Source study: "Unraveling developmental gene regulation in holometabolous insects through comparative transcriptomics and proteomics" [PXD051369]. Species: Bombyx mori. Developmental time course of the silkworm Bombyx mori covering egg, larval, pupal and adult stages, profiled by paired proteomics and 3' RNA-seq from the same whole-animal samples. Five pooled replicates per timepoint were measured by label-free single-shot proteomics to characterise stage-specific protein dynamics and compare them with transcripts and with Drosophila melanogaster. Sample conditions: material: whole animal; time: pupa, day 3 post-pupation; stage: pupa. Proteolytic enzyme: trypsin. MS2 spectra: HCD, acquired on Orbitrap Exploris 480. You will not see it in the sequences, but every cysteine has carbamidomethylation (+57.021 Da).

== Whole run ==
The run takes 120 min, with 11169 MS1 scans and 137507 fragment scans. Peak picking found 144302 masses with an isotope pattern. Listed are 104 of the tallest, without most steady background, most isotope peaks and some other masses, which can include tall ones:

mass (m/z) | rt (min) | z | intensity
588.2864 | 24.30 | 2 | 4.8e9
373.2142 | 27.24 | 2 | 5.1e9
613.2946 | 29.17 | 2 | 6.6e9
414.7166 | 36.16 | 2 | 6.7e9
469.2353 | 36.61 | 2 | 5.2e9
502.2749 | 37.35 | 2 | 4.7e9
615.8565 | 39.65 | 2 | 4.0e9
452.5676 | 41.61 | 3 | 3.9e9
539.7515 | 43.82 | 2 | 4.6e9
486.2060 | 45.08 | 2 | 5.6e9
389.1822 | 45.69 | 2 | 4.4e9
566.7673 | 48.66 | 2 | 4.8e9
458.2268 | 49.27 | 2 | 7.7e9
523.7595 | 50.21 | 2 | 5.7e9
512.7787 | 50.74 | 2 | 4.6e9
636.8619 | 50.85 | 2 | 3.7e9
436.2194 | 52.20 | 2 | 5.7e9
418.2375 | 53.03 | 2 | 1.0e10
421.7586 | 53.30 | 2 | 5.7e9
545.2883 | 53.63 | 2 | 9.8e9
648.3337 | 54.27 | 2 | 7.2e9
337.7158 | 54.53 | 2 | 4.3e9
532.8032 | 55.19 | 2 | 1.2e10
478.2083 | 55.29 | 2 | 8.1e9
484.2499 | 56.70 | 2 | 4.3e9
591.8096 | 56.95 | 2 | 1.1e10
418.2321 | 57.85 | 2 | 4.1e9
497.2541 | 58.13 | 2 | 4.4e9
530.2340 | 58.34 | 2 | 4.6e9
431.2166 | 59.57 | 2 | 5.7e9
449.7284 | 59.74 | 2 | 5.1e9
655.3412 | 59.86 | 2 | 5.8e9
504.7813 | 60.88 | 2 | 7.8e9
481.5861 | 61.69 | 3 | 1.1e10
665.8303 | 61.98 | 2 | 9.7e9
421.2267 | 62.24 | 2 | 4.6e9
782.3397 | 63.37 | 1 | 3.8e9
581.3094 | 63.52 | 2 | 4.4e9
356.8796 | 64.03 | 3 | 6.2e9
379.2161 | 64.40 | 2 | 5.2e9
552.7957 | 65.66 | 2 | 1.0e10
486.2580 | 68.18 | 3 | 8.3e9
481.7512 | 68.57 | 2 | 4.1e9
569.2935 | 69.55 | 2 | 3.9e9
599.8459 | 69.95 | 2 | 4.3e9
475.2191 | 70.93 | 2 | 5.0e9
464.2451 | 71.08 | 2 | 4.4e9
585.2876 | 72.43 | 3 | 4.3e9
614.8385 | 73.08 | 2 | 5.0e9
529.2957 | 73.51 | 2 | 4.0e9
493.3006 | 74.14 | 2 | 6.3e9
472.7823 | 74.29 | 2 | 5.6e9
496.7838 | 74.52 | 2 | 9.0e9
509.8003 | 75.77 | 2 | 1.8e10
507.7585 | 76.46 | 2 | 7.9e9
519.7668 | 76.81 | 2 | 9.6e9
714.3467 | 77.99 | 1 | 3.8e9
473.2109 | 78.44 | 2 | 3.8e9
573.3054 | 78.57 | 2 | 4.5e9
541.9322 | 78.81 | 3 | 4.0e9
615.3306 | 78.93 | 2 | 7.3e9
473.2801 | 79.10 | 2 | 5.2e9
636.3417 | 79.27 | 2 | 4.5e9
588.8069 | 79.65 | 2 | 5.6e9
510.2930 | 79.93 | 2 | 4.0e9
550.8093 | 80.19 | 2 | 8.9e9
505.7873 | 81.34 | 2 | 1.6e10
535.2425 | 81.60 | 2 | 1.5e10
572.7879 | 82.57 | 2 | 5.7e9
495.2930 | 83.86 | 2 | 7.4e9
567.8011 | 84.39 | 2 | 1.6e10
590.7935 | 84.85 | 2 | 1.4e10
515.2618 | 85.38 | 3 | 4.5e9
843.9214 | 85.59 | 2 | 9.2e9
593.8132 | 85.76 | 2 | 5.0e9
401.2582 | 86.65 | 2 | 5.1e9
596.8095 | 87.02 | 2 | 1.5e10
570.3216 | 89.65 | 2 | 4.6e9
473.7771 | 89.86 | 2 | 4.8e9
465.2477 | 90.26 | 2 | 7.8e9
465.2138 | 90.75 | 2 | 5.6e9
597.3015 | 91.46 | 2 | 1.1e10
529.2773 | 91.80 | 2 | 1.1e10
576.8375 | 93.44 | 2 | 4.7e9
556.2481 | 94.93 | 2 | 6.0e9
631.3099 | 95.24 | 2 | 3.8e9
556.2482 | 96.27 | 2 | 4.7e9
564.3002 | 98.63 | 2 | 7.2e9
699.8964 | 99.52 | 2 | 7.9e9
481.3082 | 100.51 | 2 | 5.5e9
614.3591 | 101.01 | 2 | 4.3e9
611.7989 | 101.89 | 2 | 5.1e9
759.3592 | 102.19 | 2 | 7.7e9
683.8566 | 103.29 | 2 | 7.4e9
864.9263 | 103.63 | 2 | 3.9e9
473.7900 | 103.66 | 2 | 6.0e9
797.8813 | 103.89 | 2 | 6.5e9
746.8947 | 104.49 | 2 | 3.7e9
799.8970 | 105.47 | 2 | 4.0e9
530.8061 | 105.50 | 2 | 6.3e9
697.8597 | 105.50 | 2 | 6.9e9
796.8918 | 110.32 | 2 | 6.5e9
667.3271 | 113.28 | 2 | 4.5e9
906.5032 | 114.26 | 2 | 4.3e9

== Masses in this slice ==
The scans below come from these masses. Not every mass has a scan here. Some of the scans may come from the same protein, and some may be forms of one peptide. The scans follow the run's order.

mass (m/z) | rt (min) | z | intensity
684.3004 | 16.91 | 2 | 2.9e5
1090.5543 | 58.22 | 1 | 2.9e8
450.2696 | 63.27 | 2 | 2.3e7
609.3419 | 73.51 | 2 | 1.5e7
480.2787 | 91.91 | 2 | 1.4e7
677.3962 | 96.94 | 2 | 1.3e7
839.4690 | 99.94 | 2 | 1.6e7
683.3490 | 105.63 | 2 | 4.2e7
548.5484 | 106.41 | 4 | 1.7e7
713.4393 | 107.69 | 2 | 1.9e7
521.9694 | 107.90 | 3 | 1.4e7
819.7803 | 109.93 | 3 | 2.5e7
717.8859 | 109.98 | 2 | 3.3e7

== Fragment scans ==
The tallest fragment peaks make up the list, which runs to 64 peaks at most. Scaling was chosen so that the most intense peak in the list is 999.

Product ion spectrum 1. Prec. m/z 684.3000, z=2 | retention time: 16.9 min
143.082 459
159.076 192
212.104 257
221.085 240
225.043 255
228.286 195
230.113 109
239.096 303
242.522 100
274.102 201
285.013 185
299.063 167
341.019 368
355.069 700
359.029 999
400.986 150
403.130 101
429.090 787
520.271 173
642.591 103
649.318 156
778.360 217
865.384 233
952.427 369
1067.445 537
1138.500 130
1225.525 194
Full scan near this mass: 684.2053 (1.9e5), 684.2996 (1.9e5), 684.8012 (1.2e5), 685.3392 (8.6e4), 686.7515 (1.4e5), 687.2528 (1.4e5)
Best hit: AASADSSEEANSTK, 0.99
From: TOG domain-containing protein (A0A8R2M2N8)
Marked peaks:
mz,ion
143.082,b2
212.104,b3-H2O
230.113,b3
274.102,internal SAD
520.271,y5
649.318,y6
778.360,y7
865.384,y8
952.427,y9
1067.445,y10
1138.500,y11
1225.525,y12

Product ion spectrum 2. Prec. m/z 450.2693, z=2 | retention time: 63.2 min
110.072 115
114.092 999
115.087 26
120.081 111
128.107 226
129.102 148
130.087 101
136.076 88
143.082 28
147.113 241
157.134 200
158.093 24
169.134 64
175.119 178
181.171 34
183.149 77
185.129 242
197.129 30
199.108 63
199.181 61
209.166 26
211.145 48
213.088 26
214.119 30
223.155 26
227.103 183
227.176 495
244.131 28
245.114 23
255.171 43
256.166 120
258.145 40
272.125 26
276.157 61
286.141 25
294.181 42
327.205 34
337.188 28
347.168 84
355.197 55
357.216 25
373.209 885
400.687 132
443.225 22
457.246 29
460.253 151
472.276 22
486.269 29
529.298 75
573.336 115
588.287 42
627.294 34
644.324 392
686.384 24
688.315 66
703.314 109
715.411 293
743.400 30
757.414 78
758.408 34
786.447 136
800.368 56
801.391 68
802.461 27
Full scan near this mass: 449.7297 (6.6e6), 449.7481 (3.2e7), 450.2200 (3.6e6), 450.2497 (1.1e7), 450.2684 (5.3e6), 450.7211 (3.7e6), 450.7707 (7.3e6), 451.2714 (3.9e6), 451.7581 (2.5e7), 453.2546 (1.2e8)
Best hit: LAAALLGDR, 0.98
From: TOG domain-containing protein (A0A8R2M2N8)
Marked peaks:
mz,ion
157.134,a2
158.093,y1-NH3
175.119,y1
185.129,b2
214.119,internal AAA
256.166,b3
286.141,internal LGD
327.205,b4
347.168,y3
443.225,y4-NH3
460.253,y4
573.336,y5
715.411,y7
786.447,y8

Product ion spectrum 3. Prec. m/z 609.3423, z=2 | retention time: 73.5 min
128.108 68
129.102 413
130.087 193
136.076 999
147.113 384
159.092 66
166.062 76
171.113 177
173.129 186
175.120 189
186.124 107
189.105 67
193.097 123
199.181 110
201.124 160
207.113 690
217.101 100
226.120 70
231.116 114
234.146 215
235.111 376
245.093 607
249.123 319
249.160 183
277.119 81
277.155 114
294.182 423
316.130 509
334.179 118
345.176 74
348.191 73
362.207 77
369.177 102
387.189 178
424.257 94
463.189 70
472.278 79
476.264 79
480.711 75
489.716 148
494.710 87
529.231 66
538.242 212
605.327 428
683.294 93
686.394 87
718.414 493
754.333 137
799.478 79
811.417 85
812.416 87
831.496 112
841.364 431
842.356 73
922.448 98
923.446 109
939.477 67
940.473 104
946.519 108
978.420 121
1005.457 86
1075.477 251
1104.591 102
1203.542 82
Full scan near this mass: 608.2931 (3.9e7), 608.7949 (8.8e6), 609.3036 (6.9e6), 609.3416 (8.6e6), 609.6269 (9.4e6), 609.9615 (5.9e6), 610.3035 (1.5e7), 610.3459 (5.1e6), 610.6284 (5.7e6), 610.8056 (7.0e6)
Best hit: LGTDILGSVQSK, 0.99
From: TOG domain-containing protein (A0A8R2M2N8)
Marked peaks:
mz,ion
129.102,y1-H2O
130.087,y1-NH3
147.113,y1
171.113,b2
234.146,y2
345.176,y3-NH3
362.207,y3
369.177,b4-H2O
387.189,b4
605.327,y6
718.414,y7
831.496,y8
946.519,y9
1104.591,y11
Probable co-eluting peptide: SFLYLGAPHSAAYNCR, 3+, precursor 609.63. Ions: y1 175.120, b2 235.111, b3 348.191, y5 683.294, y6 754.333, y7 841.364, y8 978.420, y9 1075.477, y11 1203.542

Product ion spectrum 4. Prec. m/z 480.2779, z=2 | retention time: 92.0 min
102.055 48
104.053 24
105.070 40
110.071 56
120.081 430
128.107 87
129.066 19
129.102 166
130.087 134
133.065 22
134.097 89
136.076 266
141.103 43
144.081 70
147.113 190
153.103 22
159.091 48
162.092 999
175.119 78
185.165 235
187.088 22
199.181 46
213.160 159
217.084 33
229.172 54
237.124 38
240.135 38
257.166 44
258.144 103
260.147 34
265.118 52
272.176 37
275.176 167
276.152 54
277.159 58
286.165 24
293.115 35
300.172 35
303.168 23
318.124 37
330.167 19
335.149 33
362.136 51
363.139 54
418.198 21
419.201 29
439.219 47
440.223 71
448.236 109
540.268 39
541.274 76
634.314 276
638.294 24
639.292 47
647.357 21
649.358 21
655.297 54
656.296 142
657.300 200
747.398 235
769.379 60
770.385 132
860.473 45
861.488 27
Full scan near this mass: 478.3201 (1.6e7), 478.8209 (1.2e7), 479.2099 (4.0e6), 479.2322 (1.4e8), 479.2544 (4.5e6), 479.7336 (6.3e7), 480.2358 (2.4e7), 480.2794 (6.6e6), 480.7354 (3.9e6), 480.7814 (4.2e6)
Best hit: VLIWLCR, 0.99
From: TOG domain-containing protein (A0A8R2M2N8)
Marked peaks:
mz,ion
159.091,W immonium
175.119,y1
185.165,a2
213.160,b2
318.124,y2-NH3
335.149,y2
448.236,y3
634.314,y4
747.398,y5
860.473,y6

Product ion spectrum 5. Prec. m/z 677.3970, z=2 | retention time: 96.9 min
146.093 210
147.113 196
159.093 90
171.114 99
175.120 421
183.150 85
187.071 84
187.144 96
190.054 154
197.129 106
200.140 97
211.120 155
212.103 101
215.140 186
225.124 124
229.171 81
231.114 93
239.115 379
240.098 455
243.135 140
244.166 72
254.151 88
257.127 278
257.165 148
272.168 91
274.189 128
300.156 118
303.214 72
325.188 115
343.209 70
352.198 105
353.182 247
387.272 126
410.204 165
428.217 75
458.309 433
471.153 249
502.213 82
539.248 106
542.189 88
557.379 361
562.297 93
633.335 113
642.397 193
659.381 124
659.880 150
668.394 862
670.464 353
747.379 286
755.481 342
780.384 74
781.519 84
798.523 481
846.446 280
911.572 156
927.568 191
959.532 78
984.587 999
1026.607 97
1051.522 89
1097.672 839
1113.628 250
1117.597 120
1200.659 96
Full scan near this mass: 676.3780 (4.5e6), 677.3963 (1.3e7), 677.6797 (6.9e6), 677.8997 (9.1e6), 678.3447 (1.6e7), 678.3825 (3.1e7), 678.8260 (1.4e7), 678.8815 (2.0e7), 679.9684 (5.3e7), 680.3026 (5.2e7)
Best hit: QQLGEQLVALVR, 0.99
From: TOG domain-containing protein (A0A8R2M2N8)
Marked peaks:
mz,ion
171.114,internal LG
175.120,y1
187.071,internal GE
239.115,b2-H2O
240.098,b2-NH3
257.127,b2
274.189,y2
300.156,internal LGE
352.198,b3-H2O
353.182,b3-NH3
387.272,y3
410.204,b4-NH3
428.217,internal QLGE
458.309,y4
539.248,b5-NH3
557.379,y5
668.394,p-H2O 2+
670.464,y6
780.384,b7-NH3
798.523,y7
927.568,y8
984.587,y9
1097.672,y10

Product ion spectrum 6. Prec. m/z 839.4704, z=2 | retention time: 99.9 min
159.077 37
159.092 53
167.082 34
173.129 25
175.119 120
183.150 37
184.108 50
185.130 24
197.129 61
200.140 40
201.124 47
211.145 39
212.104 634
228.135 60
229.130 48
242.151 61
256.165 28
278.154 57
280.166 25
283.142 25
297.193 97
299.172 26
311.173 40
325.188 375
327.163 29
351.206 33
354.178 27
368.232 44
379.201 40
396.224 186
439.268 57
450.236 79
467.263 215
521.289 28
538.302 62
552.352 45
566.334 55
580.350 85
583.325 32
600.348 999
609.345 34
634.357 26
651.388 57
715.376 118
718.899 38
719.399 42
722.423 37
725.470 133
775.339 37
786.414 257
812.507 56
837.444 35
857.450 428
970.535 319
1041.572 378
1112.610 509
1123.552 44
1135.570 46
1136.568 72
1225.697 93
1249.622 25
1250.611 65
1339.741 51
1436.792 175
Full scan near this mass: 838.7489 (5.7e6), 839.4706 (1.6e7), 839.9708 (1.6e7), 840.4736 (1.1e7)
Best hit: AAVPNIAALAADPSAAVR, 0.99
From: TOG domain-containing protein (A0A8R2M2N8)
Marked peaks:
mz,ion
159.077,internal SA
175.119,y1
184.108,internal PN-CO
185.130,internal IA
197.129,internal VP
200.140,internal NI-CO
212.104,internal PN
228.135,internal NI
242.151,b3
256.165,internal IAA
299.172,internal NIA
311.173,internal VPN
325.188,internal PNI
396.224,internal PNIA
467.263,internal PNIAA
521.289,y11 2+
566.334,b6
580.350,internal PNIAAL
583.325,y6-NH3
600.348,y6
715.376,y7
718.899,y15 2+
719.399,y15 2+ 13C
786.414,y8
857.450,y9
970.535,y10
1041.572,y11
1112.610,y12
1225.697,y13
1339.741,y14
1436.792,y15

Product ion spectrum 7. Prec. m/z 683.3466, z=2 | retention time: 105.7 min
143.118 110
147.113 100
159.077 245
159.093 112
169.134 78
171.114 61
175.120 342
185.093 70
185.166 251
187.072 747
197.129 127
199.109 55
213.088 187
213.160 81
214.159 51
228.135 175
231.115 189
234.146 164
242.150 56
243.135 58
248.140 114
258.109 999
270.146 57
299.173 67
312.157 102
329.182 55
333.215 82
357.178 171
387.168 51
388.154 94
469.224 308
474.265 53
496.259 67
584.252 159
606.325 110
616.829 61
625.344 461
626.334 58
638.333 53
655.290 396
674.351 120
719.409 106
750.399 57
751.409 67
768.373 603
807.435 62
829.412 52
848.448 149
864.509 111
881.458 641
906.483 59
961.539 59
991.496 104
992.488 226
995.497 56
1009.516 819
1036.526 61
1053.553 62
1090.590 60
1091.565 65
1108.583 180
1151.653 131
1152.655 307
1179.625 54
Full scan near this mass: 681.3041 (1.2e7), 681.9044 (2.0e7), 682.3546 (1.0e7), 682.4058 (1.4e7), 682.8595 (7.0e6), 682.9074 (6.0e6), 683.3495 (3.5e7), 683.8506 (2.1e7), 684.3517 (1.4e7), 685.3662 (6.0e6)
Best hit: DAAVQLLADMYR, 0.99
From: TOG domain-containing protein (A0A8R2M2N8)
Marked peaks:
mz,ion
143.118,internal AV-CO
159.077,a2
171.114,internal AV
175.120,y1
187.072,b2
228.135,internal VQ
242.150,internal QL
258.109,b3
299.173,internal AVQ
329.182,a4
357.178,b4
469.224,y3
496.259,y8-H2O 2+
584.252,y4
616.829,y11-H2O 2+
655.290,y5
768.373,y6
881.458,y7
991.496,y8-H2O
992.488,y8-NH3
1009.516,y8
1091.565,y9-NH3
1108.583,y9
1179.625,y10

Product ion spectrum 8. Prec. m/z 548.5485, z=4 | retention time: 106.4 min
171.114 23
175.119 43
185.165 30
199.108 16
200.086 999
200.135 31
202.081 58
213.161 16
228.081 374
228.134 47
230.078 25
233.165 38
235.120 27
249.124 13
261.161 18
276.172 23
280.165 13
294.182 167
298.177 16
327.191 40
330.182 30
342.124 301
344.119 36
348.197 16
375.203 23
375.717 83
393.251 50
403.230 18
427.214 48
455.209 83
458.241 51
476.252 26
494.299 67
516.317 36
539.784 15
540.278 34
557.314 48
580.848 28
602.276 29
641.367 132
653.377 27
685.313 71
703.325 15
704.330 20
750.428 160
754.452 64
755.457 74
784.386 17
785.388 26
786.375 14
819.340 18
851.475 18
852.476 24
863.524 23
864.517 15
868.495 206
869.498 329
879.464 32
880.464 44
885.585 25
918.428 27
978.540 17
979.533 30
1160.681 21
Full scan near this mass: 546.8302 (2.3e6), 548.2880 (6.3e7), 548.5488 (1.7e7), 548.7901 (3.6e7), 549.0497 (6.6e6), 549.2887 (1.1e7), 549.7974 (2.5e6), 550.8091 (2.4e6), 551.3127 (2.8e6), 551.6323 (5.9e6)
Best hit: LGQDFSHFVPTVLPHIIDR, 0.90
From: TOG domain-containing protein (A0A8R2M2N8)
Marked peaks:
mz,ion
171.114,b2
175.119,y1
327.191,y5 2+
375.717,y6 2+
403.230,y3
516.317,y4
580.848,y10 2+
653.377,y5
750.428,y6
1160.681,y10

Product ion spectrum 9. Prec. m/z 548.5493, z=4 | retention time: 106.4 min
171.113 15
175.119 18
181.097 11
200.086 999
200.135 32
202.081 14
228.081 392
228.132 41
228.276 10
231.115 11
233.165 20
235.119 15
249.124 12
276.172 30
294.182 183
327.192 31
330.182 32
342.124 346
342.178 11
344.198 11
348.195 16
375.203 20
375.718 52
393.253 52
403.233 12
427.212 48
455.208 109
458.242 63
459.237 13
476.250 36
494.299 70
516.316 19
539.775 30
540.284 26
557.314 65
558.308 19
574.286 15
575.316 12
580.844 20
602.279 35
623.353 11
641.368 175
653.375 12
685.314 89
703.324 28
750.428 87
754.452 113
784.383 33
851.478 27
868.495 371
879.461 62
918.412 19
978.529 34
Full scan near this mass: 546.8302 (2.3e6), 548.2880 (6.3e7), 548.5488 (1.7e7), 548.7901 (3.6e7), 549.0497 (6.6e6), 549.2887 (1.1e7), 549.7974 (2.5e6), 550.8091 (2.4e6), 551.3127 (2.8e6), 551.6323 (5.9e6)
The same precursor as scan 8 and at about the same time. Recurring here: scan 8's y1, y3, y4, y5, y5 2+, y6, y6 2+ and y10 2+.
Best hit: LGQDFSHFVPTVLPHIIDR, 0.90
From: TOG domain-containing protein (A0A8R2M2N8)
Marked peaks:
mz,ion
171.113,b2
175.119,y1
327.192,y5 2+
375.718,y6 2+
403.233,y3
516.316,y4
580.844,y10 2+
653.375,y5
750.428,y6

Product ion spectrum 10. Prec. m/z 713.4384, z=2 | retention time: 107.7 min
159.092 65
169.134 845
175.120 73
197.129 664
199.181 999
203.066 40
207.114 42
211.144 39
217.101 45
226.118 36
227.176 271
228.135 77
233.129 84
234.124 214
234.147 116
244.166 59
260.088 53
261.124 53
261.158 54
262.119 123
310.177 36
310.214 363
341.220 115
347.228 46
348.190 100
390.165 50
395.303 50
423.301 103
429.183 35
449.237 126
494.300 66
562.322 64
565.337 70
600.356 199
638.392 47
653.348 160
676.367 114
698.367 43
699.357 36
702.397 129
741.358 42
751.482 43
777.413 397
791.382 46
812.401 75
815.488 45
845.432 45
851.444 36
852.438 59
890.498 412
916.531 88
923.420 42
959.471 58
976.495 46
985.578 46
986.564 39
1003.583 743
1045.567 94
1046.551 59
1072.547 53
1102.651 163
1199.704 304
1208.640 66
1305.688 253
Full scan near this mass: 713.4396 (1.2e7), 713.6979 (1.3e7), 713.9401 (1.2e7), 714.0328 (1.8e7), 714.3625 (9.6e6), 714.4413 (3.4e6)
Best hit: LIPVLLTNLTSNK, 0.99
From: TOG domain-containing protein (A0A8R2M2N8)
Marked peaks:
mz,ion
169.134,internal PV-CO
197.129,internal PV
199.181,a2
211.144,internal IP
227.176,b2
228.135,internal NL
261.158,y2
310.214,internal IPV
348.190,y3
395.303,a4
423.301,b4
449.237,y4
562.322,y5
600.356,y11 2+
638.392,internal PVLLTN
676.367,y6
777.413,y7
890.498,y8
985.578,y9-H2O
986.564,y9-NH3
1003.583,y9
1102.651,y10
1199.704,y11
Probable co-eluting peptide: LINFSDGSPYETLHAFISK, 3+, precursor 713.70. Ions: y2 234.147, b3 341.220, y3 347.228, y4 494.300, y5 565.337, y6 702.397, y8 916.531, y9 1045.567, y10 1208.640, y11 1305.688

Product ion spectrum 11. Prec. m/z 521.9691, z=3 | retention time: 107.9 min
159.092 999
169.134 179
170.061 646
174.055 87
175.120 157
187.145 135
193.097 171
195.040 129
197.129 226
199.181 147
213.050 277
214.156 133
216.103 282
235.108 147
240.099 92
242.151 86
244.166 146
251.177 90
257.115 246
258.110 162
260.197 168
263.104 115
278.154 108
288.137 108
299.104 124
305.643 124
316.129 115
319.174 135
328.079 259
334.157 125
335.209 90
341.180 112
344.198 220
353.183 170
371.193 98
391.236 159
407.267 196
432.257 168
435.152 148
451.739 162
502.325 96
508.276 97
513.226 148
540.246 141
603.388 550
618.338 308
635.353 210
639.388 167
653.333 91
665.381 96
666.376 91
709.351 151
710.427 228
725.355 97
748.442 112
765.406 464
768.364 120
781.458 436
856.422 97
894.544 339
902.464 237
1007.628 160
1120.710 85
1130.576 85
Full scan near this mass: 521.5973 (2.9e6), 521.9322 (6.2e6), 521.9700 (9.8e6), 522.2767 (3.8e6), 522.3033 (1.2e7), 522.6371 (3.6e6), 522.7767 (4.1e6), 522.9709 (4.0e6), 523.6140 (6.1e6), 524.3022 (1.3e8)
Best hit: WEQLLLAAHELLK, 0.99
From: TOG domain-containing protein (A0A8R2M2N8)
Marked peaks:
mz,ion
159.092,W immonium
187.145,y3 2+
260.197,y2
288.137,a2
316.129,b2
353.183,internal EQL-H2O
371.193,internal EQL
391.236,y7 2+
502.325,y4
540.246,b4-NH3
639.388,y5
653.333,b5-NH3
710.427,y6
781.458,y7
894.544,y8
1007.628,y9
1120.710,y10

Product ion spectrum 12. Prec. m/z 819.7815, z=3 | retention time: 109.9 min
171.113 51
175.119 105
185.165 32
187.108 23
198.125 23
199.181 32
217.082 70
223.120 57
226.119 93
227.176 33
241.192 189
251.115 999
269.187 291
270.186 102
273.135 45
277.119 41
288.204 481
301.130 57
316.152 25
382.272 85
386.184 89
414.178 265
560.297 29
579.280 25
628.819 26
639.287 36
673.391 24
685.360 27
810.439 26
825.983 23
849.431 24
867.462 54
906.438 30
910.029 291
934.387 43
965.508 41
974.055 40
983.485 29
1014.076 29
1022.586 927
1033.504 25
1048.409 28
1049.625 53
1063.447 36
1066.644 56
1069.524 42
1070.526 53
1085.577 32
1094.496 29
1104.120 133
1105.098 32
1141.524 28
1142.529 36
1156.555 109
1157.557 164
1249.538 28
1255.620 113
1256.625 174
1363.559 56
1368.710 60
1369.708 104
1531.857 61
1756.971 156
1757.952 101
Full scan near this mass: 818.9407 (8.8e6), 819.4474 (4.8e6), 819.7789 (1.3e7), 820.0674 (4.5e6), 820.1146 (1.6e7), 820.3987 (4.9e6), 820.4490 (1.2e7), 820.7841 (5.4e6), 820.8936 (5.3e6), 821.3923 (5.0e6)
Best hit: [+42.0106]-AHYPQPASLEAALPLLSRPDLR, 0.90
From: TOG domain-containing protein (A0A8R2M2N8)
Marked peaks:
mz,ion
175.119,y1
198.125,internal PQ-CO
199.181,internal LL-CO
223.120,a2
226.119,internal PQ
227.176,internal LL
251.115,b2
273.135,internal HY-CO
288.204,y2
301.130,internal HY
386.184,a3
414.178,b3
639.287,b5
825.983,y15 2+
910.029,y17 2+
974.055,y18 2+
1014.076,y19-NH3 2+
1022.586,y19 2+
1066.644,y9
1085.577,b20 2+
1104.120,y20 2+

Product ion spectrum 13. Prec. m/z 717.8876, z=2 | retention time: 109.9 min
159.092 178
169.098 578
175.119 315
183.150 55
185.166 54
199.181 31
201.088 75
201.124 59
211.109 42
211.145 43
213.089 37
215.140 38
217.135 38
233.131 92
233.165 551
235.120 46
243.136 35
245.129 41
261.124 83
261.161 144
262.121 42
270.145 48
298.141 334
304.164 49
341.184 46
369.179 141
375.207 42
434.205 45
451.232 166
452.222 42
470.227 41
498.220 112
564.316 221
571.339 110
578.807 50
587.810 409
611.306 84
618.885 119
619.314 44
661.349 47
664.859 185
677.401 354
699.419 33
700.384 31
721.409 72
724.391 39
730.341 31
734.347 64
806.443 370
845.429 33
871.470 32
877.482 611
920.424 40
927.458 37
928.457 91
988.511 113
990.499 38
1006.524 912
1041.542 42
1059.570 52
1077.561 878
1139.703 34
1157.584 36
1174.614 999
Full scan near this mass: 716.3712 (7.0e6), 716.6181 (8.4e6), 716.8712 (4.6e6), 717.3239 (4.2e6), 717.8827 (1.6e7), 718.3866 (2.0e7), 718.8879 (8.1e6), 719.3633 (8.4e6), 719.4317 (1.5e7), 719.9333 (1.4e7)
Best hit: LFPAEAELLFER, 0.99
From: TOG domain-containing protein (A0A8R2M2N8)
Marked peaks:
mz,ion
169.098,internal PA
175.119,y1
201.088,internal AE
215.140,internal EL-CO
217.135,internal FP-CO
233.165,a2
243.136,internal EL
245.129,internal FP
261.161,b2
298.141,internal PAE
304.164,y2
369.179,internal PAEA
434.205,y3-NH3
451.232,y3
498.220,internal PAEAE
564.316,y4
578.807,y10-H2O 2+
587.810,y10 2+
611.306,internal PAEAEL
661.349,y11 2+
677.401,y5
806.443,y6
877.482,y7
988.511,y8-H2O
1006.524,y8
1077.561,y9
1157.584,y10-NH3
1174.614,y10

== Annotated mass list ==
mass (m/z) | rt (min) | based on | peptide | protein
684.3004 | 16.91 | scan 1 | AASADSSEEANSTK | TOG domain-containing protein (A0A8R2M2N8)
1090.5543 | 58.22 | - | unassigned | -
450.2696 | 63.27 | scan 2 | LAAALLGDR | TOG domain-containing protein (A0A8R2M2N8)
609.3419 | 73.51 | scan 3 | LGTDILGSVQSK | TOG domain-containing protein (A0A8R2M2N8)
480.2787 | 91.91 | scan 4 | VLIWLCR | TOG domain-containing protein (A0A8R2M2N8)
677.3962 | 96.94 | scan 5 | QQLGEQLVALVR | TOG domain-containing protein (A0A8R2M2N8)
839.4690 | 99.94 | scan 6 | AAVPNIAALAADPSAAVR | TOG domain-containing protein (A0A8R2M2N8)
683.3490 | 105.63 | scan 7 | DAAVQLLADMYR | TOG domain-containing protein (A0A8R2M2N8)
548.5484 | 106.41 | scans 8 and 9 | LGQDFSHFVPTVLPHIIDR | TOG domain-containing protein (A0A8R2M2N8)
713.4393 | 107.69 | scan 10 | LIPVLLTNLTSNK | TOG domain-containing protein (A0A8R2M2N8)
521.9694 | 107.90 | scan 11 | WEQLLLAAHELLK | TOG domain-containing protein (A0A8R2M2N8)
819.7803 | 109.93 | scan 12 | [+42.0106]-AHYPQPASLEAALPLLSRPDLR | TOG domain-containing protein (A0A8R2M2N8)
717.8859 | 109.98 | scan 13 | LFPAEAELLFER | TOG domain-containing protein (A0A8R2M2N8)

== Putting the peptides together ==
- Scans 1, 2, 3, 4, 5, 6, 7, 8, 9, 10, 11, 12 and 13: 12 peptides of TOG domain-containing protein (A0A8R2M2N8). These scans cover residues 2-23, 26-37, 80-98, 167-196, 351-359, 472-484, 544-555, 908-919, 1158-1171, 1240-1252 and 1312-1318 of its 1483 residues.